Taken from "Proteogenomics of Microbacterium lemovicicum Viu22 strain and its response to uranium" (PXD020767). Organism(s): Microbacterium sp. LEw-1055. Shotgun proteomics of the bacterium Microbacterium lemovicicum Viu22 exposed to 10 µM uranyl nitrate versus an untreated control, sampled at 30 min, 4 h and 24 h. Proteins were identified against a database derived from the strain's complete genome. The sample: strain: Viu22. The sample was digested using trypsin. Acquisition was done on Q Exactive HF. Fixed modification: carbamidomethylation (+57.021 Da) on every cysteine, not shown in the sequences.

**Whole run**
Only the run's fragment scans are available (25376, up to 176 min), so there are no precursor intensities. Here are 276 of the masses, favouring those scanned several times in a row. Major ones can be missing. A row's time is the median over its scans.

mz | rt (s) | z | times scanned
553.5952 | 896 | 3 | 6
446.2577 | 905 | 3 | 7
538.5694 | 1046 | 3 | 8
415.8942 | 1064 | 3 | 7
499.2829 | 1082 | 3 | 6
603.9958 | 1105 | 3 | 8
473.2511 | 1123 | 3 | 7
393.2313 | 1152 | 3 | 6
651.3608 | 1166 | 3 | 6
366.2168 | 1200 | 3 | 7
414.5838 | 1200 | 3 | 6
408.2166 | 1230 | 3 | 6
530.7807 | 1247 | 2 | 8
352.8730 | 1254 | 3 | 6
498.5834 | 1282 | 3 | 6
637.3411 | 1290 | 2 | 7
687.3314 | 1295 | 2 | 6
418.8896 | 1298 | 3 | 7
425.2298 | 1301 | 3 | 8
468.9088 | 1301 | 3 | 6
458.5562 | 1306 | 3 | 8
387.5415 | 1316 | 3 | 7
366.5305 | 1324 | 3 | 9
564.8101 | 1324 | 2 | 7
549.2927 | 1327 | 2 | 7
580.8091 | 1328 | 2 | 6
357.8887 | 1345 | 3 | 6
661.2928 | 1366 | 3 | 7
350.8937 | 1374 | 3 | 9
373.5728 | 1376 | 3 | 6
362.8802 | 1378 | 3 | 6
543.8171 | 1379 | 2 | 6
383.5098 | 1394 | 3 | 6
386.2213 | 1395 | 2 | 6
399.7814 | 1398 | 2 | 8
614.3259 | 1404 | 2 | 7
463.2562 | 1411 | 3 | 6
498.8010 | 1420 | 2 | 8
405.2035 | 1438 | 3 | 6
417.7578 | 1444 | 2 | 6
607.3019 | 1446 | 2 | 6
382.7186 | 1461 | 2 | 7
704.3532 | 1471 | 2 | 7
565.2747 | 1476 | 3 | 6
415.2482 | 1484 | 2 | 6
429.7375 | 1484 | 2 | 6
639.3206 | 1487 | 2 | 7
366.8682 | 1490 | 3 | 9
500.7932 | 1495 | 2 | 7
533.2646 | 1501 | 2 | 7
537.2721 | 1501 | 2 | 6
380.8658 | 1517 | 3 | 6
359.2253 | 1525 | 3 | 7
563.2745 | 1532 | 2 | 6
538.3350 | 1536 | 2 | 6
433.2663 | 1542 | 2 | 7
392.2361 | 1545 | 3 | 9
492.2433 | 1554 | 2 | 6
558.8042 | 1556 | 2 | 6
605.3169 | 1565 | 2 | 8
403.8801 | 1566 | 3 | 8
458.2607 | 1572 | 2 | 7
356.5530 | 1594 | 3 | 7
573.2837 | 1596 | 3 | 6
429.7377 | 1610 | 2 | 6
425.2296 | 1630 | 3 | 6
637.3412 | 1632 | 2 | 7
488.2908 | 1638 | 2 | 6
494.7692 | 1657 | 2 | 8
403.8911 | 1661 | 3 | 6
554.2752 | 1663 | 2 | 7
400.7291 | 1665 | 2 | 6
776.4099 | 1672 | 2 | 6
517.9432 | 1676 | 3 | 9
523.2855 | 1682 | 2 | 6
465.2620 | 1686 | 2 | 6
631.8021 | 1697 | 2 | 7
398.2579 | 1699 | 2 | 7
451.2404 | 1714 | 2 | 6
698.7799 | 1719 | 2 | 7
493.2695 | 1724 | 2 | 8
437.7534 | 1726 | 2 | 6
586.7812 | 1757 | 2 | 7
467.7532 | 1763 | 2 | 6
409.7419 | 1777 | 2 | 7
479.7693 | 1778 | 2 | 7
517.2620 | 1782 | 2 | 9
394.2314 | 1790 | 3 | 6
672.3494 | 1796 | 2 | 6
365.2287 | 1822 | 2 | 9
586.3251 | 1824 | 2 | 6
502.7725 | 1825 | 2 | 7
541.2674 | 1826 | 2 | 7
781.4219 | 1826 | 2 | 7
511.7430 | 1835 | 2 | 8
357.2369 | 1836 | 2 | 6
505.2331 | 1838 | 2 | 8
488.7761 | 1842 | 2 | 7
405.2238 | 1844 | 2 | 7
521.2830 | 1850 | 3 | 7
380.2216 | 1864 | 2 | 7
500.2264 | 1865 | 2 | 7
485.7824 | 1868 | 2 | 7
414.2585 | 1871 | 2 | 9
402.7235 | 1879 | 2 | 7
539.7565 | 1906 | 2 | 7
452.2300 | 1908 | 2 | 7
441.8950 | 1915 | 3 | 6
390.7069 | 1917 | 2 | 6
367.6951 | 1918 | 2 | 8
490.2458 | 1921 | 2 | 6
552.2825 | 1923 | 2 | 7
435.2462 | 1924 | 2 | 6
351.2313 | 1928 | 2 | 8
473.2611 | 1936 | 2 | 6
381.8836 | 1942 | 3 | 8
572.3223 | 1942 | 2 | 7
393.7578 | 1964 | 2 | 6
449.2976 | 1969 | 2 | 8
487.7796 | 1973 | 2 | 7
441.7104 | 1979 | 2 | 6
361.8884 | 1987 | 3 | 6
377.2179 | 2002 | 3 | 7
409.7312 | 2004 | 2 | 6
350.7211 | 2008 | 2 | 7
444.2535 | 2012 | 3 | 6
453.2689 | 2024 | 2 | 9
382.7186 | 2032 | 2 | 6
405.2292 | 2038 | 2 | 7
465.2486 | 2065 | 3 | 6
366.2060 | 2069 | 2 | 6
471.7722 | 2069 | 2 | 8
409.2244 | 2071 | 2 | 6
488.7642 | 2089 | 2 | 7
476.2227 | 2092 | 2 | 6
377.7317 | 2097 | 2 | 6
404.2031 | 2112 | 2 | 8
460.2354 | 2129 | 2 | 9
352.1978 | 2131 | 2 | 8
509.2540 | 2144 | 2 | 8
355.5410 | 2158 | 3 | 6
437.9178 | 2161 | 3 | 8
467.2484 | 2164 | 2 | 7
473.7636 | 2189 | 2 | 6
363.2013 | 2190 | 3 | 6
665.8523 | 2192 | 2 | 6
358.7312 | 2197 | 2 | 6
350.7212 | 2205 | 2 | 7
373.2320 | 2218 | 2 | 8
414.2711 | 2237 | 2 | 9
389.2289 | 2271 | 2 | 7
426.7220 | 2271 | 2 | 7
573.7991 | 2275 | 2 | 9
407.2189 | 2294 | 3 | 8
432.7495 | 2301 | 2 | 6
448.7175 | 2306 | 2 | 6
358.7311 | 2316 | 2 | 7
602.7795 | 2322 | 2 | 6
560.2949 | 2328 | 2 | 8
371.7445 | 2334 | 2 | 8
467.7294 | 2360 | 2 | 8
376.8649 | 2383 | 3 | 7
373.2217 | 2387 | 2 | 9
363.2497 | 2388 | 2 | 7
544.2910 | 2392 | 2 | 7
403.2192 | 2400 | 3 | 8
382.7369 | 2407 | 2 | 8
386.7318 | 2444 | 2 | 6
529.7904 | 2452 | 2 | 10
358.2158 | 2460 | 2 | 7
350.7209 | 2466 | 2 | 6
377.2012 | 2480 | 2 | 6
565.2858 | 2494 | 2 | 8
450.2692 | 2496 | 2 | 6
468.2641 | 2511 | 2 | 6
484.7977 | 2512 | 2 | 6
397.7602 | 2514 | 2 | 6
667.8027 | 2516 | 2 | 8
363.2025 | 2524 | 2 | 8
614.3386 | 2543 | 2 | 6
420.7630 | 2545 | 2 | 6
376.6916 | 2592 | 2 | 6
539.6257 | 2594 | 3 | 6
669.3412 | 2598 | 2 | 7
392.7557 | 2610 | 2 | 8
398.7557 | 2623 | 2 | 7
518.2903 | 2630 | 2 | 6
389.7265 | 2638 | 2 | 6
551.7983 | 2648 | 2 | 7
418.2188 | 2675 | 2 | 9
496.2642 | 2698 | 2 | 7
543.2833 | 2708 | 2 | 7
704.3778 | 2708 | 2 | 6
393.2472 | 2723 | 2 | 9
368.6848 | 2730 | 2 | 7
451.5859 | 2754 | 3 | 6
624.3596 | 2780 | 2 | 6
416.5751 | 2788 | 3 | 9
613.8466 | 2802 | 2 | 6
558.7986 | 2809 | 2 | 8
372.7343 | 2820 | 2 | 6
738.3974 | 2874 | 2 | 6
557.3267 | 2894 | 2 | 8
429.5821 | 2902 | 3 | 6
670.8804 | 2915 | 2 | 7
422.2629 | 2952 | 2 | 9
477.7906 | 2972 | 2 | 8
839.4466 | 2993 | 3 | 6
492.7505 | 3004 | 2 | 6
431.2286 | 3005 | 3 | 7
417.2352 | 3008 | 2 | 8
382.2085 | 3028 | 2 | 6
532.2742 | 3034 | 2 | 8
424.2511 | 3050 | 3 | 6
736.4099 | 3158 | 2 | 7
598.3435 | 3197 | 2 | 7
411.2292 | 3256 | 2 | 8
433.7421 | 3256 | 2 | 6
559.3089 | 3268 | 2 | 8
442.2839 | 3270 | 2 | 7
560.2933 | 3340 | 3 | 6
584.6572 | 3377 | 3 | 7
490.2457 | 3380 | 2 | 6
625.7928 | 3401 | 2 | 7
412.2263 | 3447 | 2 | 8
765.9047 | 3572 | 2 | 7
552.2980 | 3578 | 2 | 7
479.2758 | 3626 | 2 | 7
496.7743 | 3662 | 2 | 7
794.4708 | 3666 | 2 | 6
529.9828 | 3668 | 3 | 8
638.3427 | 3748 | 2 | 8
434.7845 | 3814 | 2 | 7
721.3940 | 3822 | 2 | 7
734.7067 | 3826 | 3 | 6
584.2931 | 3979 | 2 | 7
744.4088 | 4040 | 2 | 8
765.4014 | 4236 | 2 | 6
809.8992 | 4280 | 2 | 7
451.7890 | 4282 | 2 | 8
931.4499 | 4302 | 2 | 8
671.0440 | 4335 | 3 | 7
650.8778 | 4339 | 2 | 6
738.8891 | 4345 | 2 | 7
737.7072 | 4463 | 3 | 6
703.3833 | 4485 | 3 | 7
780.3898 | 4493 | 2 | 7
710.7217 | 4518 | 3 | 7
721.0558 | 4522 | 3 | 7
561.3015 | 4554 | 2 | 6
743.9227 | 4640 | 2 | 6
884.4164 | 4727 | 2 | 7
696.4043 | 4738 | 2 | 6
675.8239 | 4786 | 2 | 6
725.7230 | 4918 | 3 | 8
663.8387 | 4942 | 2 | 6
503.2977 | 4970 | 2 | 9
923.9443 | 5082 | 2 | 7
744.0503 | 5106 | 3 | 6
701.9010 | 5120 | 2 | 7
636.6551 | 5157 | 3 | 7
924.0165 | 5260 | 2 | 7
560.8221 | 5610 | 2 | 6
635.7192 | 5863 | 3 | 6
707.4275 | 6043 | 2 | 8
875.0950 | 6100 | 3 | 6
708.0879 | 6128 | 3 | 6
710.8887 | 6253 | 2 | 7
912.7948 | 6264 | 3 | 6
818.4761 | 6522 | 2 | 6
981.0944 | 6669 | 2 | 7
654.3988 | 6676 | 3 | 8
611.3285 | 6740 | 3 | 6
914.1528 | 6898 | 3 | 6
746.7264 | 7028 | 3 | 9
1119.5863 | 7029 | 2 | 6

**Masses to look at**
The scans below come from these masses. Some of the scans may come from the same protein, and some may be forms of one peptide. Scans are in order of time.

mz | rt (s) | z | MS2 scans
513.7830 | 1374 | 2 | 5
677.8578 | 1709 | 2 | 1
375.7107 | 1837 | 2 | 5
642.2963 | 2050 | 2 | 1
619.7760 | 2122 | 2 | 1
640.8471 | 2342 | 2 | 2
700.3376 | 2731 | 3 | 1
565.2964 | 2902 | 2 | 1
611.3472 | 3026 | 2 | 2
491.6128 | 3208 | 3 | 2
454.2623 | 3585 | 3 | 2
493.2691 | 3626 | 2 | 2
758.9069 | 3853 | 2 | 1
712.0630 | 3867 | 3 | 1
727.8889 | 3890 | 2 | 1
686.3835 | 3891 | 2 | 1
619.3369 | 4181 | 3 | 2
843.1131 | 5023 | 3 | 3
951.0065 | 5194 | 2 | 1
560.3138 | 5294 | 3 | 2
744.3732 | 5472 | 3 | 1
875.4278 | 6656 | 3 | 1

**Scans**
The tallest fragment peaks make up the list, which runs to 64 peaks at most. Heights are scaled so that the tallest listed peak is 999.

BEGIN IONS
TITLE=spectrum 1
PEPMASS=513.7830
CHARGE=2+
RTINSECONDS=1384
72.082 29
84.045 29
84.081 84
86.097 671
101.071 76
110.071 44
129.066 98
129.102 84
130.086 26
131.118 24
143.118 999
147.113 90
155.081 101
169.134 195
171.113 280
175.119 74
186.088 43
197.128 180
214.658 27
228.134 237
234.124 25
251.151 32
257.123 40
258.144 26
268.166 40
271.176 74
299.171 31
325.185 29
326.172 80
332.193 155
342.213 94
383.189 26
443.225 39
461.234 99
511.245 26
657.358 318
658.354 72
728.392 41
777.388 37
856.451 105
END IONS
Sequences that fit: {"GLGAAPVEGQK": 0.99}
Ions assigned:
m/z 72.082: immonium V
m/z 84.045: immonium E-H2O
m/z 84.081: immonium K-NH3
m/z 86.097: immonium L/I
m/z 101.071: immonium Q
m/z 129.066: int GA
m/z 129.102: y1-H2O
m/z 130.086: y1-NH3
m/z 143.118: a2
m/z 147.113: y1
m/z 169.134: int PV-CO
m/z 171.113: b2
m/z 186.088: int GQ
m/z 197.128: int PV
m/z 228.134: b3
m/z 258.144: y2-NH3
m/z 268.166: int APV
m/z 271.176: a4
m/z 299.171: b4
m/z 326.172: int PVE
m/z 332.193: y3
m/z 383.189: int PVEG
m/z 443.225: y4-H2O
m/z 461.234: y4
m/z 657.358: y6
m/z 728.392: y7
m/z 856.451: y9

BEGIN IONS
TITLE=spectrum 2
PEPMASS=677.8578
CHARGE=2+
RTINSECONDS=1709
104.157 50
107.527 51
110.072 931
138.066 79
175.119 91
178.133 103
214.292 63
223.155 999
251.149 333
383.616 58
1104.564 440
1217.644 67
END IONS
Sequences that fit: {"HITESINGSLQR": 0.90}
Ions assigned:
m/z 110.072: immonium H
m/z 175.119: y1
m/z 223.155: a2
m/z 251.149: b2
m/z 1104.564: y10
m/z 1217.644: y11

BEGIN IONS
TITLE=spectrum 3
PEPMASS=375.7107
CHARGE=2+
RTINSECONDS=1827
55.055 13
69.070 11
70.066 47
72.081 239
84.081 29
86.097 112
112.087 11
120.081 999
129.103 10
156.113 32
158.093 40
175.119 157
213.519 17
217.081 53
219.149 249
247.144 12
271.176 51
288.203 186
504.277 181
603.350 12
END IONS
Sequences that fit: {"VFGSAAAK": 0.60, "another sequence or form": 0.40}
From: CoA-disulfide reductase (MLI01_15240, A0A4Y4B769, Microbacterium maritypicum), if the peptide is right
Ions assigned:
m/z 72.081: immonium V
m/z 84.081: immonium K-NH3
m/z 120.081: immonium F
m/z 129.103: y1-H2O
m/z 219.149: a2
m/z 247.144: b2
m/z 271.176: y3-H2O
m/z 504.277: y6

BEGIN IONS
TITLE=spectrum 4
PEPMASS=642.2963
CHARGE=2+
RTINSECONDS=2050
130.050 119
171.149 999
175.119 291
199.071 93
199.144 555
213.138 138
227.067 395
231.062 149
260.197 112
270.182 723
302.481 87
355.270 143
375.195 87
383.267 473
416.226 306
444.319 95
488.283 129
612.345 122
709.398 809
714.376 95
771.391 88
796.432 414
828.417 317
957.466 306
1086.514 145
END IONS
Sequences that fit: {"(ac)-SDDQSPPVSGPR": 0.99}
Ions assigned:
m/z 130.050: b1
m/z 175.119: y1
m/z 227.067: b2-H2O
m/z 416.226: y4
m/z 612.345: y6
m/z 709.398: y7
m/z 796.432: y8
Looks chimeric with: VVEEGGPELAER (2+, m/z 642.83): b2 199.144, y4 488.283, y6 714.376, y8 828.417, y9 957.466, y10 1086.514

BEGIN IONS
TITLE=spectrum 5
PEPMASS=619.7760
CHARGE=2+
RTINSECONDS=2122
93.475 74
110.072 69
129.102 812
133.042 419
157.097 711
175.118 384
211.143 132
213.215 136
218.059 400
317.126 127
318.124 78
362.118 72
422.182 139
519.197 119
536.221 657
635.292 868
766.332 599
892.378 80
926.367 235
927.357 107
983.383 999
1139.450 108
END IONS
Sequences that fit: {"VGVGCMVNSCR": 0.99}
From: alcohol dehydrogenase (NADP(+)) (MTE01_27820, A0A4Y3QQ24, Microbacterium testaceum)
Ions assigned:
m/z 129.102: a2
m/z 133.042: immonium C(cam)
m/z 157.097: b2
m/z 175.118: y1
m/z 218.059: int GC
m/z 317.126: int VGC
m/z 318.124: y2-NH3
m/z 422.182: y3
m/z 519.197: y4-NH3
m/z 536.221: y4
m/z 635.292: y5
m/z 766.332: y6
m/z 926.367: y7
m/z 983.383: y8

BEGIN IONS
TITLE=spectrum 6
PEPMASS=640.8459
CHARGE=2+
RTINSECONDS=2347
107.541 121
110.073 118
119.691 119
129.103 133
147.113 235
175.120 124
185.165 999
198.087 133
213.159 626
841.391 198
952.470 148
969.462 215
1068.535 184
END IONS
Sequences that fit: {"IVSSAATASAFQK": 0.60, "another sequence or form": 0.40}
From: Cell division protein (MLI01_10900, A0A4Y4B344, Microbacterium maritypicum), if the peptide is right
Ions assigned:
m/z 129.103: y1-H2O
m/z 147.113: y1
m/z 185.165: a2
m/z 213.159: b2
m/z 1068.535: y11

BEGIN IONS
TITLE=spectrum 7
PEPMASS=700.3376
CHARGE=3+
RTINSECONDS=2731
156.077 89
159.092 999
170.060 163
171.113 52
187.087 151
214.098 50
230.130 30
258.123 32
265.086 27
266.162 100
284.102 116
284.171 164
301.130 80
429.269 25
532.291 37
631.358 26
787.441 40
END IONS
Sequences that fit: {"VAWNSTGGDTDHAGVVTFHK": 0.90}
Ions assigned:
m/z 159.092: immonium W
m/z 171.113: b2
m/z 230.130: int AW-CO
m/z 258.123: int AW
m/z 266.162: y2-H2O
m/z 284.171: y2
m/z 301.130: int WN
m/z 532.291: y4
m/z 631.358: y5
m/z 787.441: y7

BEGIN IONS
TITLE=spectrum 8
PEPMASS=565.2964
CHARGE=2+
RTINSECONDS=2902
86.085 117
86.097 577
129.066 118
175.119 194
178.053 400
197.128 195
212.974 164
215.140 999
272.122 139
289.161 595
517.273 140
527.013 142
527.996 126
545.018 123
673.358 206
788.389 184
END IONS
Sequences that fit: {"EIVDGVIDNR": 0.99}
Ions assigned:
m/z 86.097: immonium L/I
m/z 175.119: y1
m/z 215.140: a2
m/z 272.122: int VDG
m/z 289.161: y2
m/z 517.273: y4
m/z 673.358: y6
m/z 788.389: y7

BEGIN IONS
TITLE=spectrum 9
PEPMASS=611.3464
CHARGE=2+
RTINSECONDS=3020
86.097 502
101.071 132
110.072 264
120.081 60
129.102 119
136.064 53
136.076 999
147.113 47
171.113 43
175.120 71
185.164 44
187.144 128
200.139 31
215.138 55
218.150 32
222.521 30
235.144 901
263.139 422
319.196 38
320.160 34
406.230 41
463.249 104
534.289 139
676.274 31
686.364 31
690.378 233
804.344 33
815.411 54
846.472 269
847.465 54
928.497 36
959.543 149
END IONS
Sequences that fit: {"YVIGVGVAGSTAK": 0.99}
Ions assigned:
m/z 86.097: immonium L/I
m/z 129.102: y1-H2O
m/z 136.076: immonium Y
m/z 147.113: y1
m/z 171.113: int IG
m/z 200.139: y2-H2O
m/z 218.150: y2
m/z 235.144: a2
m/z 263.139: b2
m/z 319.196: y3
m/z 406.230: y4
m/z 463.249: y5
m/z 534.289: y6
m/z 690.378: y8
m/z 846.472: y10
m/z 959.543: y11

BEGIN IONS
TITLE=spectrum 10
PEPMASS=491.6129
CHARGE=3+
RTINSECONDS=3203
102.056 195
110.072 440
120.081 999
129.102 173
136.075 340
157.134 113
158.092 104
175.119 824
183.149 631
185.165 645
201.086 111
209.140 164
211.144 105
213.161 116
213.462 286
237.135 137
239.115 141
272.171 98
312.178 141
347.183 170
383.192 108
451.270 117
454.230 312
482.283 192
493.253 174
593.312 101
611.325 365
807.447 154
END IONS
Sequences that fit: {"VIPLGDAPVEAVHR": 0.90}
Ions assigned:
m/z 102.056: immonium E
m/z 110.072: immonium H
m/z 158.092: y1-NH3
m/z 175.119: y1
m/z 183.149: int IP-CO
m/z 185.165: a2
m/z 201.086: int EA
m/z 209.140: int VH-CO
m/z 211.144: int IP
m/z 213.161: b2
m/z 237.135: int VH
m/z 312.178: y2
m/z 347.183: y6-NH3²⁺
m/z 383.192: int PLGD
m/z 454.230: int PLGDA
m/z 482.283: y4
m/z 593.312: y5-H2O
m/z 611.325: y5
m/z 807.447: y7

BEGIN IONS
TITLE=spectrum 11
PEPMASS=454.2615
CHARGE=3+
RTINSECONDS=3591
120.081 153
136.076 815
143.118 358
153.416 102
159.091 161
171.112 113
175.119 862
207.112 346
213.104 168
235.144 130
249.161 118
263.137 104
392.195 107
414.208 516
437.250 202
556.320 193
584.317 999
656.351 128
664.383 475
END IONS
Sequences that fit: {"RAGELGLGGLYVR": 0.90}
Ions assigned:
m/z 136.076: immonium Y
m/z 143.118: int LG-CO
m/z 171.112: int LG
m/z 175.119: y1
m/z 235.144: int YV-CO
m/z 263.137: int YV
m/z 414.208: b4
m/z 437.250: y3
m/z 556.320: a6
m/z 584.317: b6
m/z 664.383: y6

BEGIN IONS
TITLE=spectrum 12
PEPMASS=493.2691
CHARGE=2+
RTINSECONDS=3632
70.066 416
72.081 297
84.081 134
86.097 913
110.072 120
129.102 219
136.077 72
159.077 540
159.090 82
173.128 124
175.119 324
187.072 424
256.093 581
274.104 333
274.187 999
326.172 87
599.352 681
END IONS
Sequences that fit: {"DASLPIDVR": 0.99}
Ions assigned:
m/z 70.066: immonium P
m/z 72.081: immonium V
m/z 86.097: immonium L/I
m/z 159.077: a2
m/z 175.119: y1
m/z 187.072: b2
m/z 256.093: b3-H2O
m/z 274.104: b3
m/z 274.187: y2
m/z 326.172: int PID
m/z 599.352: y5

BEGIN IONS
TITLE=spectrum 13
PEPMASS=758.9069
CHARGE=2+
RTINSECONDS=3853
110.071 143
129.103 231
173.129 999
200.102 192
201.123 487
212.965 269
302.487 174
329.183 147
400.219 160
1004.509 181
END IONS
Sequences that fit: {"SLQAIDATCPLVTK": 0.90}
Ions assigned:
m/z 129.103: y1-H2O
m/z 173.129: a2
m/z 200.102: int QA
m/z 201.123: b2
m/z 329.183: b3
m/z 400.219: b4
m/z 1004.509: y9

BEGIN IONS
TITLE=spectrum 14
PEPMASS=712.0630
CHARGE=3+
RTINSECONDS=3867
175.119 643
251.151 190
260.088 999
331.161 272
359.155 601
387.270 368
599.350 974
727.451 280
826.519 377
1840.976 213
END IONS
Sequences that fit: {"SGDVLIHGESALQVKPDVLR isolated at M+1": 0.90}
Ions assigned:
m/z 175.119: y1
m/z 251.151: int IH
m/z 260.088: b3
m/z 331.161: a4
m/z 359.155: b4
m/z 387.270: y3
m/z 599.350: y5
m/z 727.451: y6
m/z 826.519: y7

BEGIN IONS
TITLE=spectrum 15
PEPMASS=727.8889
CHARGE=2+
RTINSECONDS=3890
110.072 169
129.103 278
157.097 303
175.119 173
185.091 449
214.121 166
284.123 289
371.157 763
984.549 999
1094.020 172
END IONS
Sequences that fit: {"SPADVPELTQLQR isolated at M+1": 0.90}
Ions assigned:
m/z 157.097: a2
m/z 175.119: y1
m/z 185.091: b2
m/z 284.123: int PAD
m/z 371.157: b4
m/z 984.549: y8

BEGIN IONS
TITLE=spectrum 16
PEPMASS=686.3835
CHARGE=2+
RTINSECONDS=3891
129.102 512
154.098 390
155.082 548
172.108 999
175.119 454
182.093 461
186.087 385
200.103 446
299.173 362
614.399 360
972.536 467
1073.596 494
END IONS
Sequences that fit: {"QAVTGSVDVAGVLR": 0.90}
Ions assigned:
m/z 172.108: a2
m/z 175.119: y1
m/z 182.093: b2-H2O
m/z 200.103: b2
m/z 299.173: b3
m/z 614.399: y6
m/z 1073.596: y11

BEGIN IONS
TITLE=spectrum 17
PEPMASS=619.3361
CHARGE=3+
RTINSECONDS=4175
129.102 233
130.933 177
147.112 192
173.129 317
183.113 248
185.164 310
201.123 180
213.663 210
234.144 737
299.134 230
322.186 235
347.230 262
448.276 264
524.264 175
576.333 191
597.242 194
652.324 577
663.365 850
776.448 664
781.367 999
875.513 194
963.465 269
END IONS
Sequences that fit: {"IAHAMGAEVTVLSQTLSK": 0.99}
From: alcohol dehydrogenase (NADP(+)) (MTE01_27820, A0A4Y3QQ24, Microbacterium testaceum)
Ions assigned:
m/z 129.102: y1-H2O
m/z 147.112: y1
m/z 173.129: int VT-CO
m/z 183.113: int VT-H2O
m/z 201.123: int VT
m/z 234.144: y2
m/z 322.186: b3
m/z 347.230: y3
m/z 448.276: y4
m/z 524.264: b5
m/z 576.333: y5
m/z 652.324: b7
m/z 663.365: y6
m/z 776.448: y7
m/z 781.367: b8
m/z 875.513: y8
m/z 963.465: b10-H2O

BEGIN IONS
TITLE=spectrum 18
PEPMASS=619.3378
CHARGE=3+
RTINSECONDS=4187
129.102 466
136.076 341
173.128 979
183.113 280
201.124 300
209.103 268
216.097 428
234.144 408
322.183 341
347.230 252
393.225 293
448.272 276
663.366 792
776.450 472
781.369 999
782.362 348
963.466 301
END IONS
The same precursor as scan 17 and at about the same time. Recurring here: scan 17's b3, b8, y2, y3, y4, y6 and y7.
Sequences that fit: {"IAHAMGAEVTVLSQTLSK": 0.90}
From: alcohol dehydrogenase (NADP(+)) (MTE01_27820, A0A4Y3QQ24, Microbacterium testaceum)
Ions assigned:
m/z 129.102: y1-H2O
m/z 173.128: int VT-CO
m/z 183.113: int VT-H2O
m/z 201.124: int VT
m/z 209.103: int AH
m/z 216.097: int SQ
m/z 234.144: y2
m/z 322.183: b3
m/z 347.230: y3
m/z 393.225: b4
m/z 448.272: y4
m/z 663.366: y6
m/z 776.450: y7
m/z 781.369: b8
m/z 963.466: b10-H2O

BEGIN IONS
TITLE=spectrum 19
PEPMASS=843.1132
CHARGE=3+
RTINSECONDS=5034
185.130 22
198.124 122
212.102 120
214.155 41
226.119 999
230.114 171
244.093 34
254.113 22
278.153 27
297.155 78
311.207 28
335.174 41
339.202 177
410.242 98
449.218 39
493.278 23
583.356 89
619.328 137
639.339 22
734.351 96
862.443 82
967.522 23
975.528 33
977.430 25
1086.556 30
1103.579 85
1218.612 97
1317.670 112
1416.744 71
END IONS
Sequences that fit: {"ATAPQIATQTQVVDQLKDGLNGMK": 0.90}
Ions assigned:
m/z 185.130: int IA
m/z 212.102: int TQ-H2O
m/z 226.119: b3-H2O
m/z 230.114: int TQ
m/z 244.093: int DQ
m/z 278.153: y2
m/z 297.155: int APQ
m/z 335.174: y3
m/z 339.202: int PQI
m/z 410.242: int APQI
m/z 449.218: y4
m/z 619.328: y6
m/z 734.351: y7
m/z 862.443: y8
m/z 975.528: y9
m/z 1086.556: y10-NH3
m/z 1103.579: y10
m/z 1218.612: y11
m/z 1317.670: y12
m/z 1416.744: y13

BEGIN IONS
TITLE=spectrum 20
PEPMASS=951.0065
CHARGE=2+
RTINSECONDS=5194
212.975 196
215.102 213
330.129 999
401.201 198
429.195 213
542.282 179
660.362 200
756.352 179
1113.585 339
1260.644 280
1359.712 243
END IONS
Sequences that fit: {"VDDVIVFPQLDKDELR": 0.90}
Ions assigned:
m/z 215.102: b2
m/z 330.129: b3
m/z 401.201: a4
m/z 429.195: b4
m/z 542.282: b5
m/z 660.362: y5
m/z 1113.585: y9
m/z 1260.644: y10
m/z 1359.712: y11

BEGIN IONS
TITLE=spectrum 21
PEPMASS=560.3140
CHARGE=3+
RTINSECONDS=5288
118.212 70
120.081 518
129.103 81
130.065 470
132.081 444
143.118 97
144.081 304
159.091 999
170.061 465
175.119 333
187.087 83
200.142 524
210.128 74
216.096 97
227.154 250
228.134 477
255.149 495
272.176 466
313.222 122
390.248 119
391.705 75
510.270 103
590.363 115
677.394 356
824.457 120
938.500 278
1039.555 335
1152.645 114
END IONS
Sequences that fit: {"WLGGLLTNFSTVSKR": 0.99}
Ions assigned:
m/z 120.081: immonium F
m/z 159.091: immonium W
m/z 175.119: y1
m/z 216.096: int TN
m/z 228.134: int LGG
m/z 272.176: a2
m/z 390.248: y3
m/z 590.363: y5
m/z 677.394: y6
m/z 824.457: y7
m/z 938.500: y8
m/z 1039.555: y9
m/z 1152.645: y10

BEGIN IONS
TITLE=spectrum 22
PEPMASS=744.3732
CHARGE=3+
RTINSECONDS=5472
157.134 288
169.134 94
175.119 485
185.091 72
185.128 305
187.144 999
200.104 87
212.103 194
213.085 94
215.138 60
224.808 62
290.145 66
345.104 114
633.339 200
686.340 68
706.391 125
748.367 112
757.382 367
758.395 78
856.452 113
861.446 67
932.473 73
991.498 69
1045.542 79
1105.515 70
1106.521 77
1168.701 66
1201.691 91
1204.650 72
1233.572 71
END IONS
Sequences that fit: {"LRDTAEAVAAGADEIDMVIDR": 0.99}
Ions assigned:
m/z 175.119: y1
m/z 200.104: int AAG
m/z 290.145: y2
m/z 633.339: y5
m/z 686.340: b6
m/z 748.367: y6
m/z 757.382: b7
m/z 856.452: b8
m/z 861.446: y7
m/z 1105.515: y9
m/z 1106.521: y9 M+1
m/z 1233.572: y11

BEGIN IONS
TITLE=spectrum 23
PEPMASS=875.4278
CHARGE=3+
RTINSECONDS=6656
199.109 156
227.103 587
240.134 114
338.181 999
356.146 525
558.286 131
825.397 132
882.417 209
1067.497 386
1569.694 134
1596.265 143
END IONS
Sequences that fit: {"AAGESGIIGLSVPEEFGGAGMLQDYR": 0.60, "another sequence or form": 0.40}
Ions assigned:
m/z 199.109: int PE-CO
m/z 227.103: int PE
m/z 338.181: y2
m/z 356.146: int PEE
m/z 825.397: y6
m/z 882.417: y7
m/z 1067.497: y10
m/z 1569.694: y14

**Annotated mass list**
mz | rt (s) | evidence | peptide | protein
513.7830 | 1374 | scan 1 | GLGAAPVEGQK | -
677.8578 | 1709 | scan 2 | HITESINGSLQR | -
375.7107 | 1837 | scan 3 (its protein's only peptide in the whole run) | VFGSAAAK (uncertain) | CoA-disulfide reductase (A0A4Y4B769), if the peptide is right (rests on one peptide)
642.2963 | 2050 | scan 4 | (ac)-SDDQSPPVSGPR | -
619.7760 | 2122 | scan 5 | VGVGCMVNSCR | alcohol dehydrogenase (NADP(+)) (A0A4Y3QQ24)
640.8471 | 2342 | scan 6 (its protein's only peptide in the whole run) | IVSSAATASAFQK (uncertain) | Cell division protein (A0A4Y4B344), if the peptide is right (rests on one peptide)
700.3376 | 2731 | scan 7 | VAWNSTGGDTDHAGVVTFHK | -
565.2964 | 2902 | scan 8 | EIVDGVIDNR | -
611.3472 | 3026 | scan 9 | YVIGVGVAGSTAK | -
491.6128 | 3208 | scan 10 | VIPLGDAPVEAVHR | -
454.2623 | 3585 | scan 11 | RAGELGLGGLYVR | -
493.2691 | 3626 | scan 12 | DASLPIDVR | -
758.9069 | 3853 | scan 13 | SLQAIDATCPLVTK | -
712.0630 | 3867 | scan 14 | SGDVLIHGESALQVKPDVLR isolated at M+1 | -
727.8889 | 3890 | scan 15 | SPADVPELTQLQR isolated at M+1 | -
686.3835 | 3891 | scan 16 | QAVTGSVDVAGVLR | -
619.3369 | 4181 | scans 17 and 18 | IAHAMGAEVTVLSQTLSK | alcohol dehydrogenase (NADP(+)) (A0A4Y3QQ24)
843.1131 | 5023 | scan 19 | ATAPQIATQTQVVDQLKDGLNGMK | -
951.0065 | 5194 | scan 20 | VDDVIVFPQLDKDELR | -
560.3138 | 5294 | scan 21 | WLGGLLTNFSTVSKR | -
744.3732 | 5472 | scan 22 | LRDTAEAVAAGADEIDMVIDR | -
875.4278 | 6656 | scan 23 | AAGESGIIGLSVPEEFGGAGMLQDYR (uncertain) | -

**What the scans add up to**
- Scans 5, 17 and 18: 2 peptides of alcohol dehydrogenase (NADP(+)) (MTE01_27820, A0A4Y3QQ24, Microbacterium testaceum). These scans cover residues 84-94 and 192-209 of its 348 residues.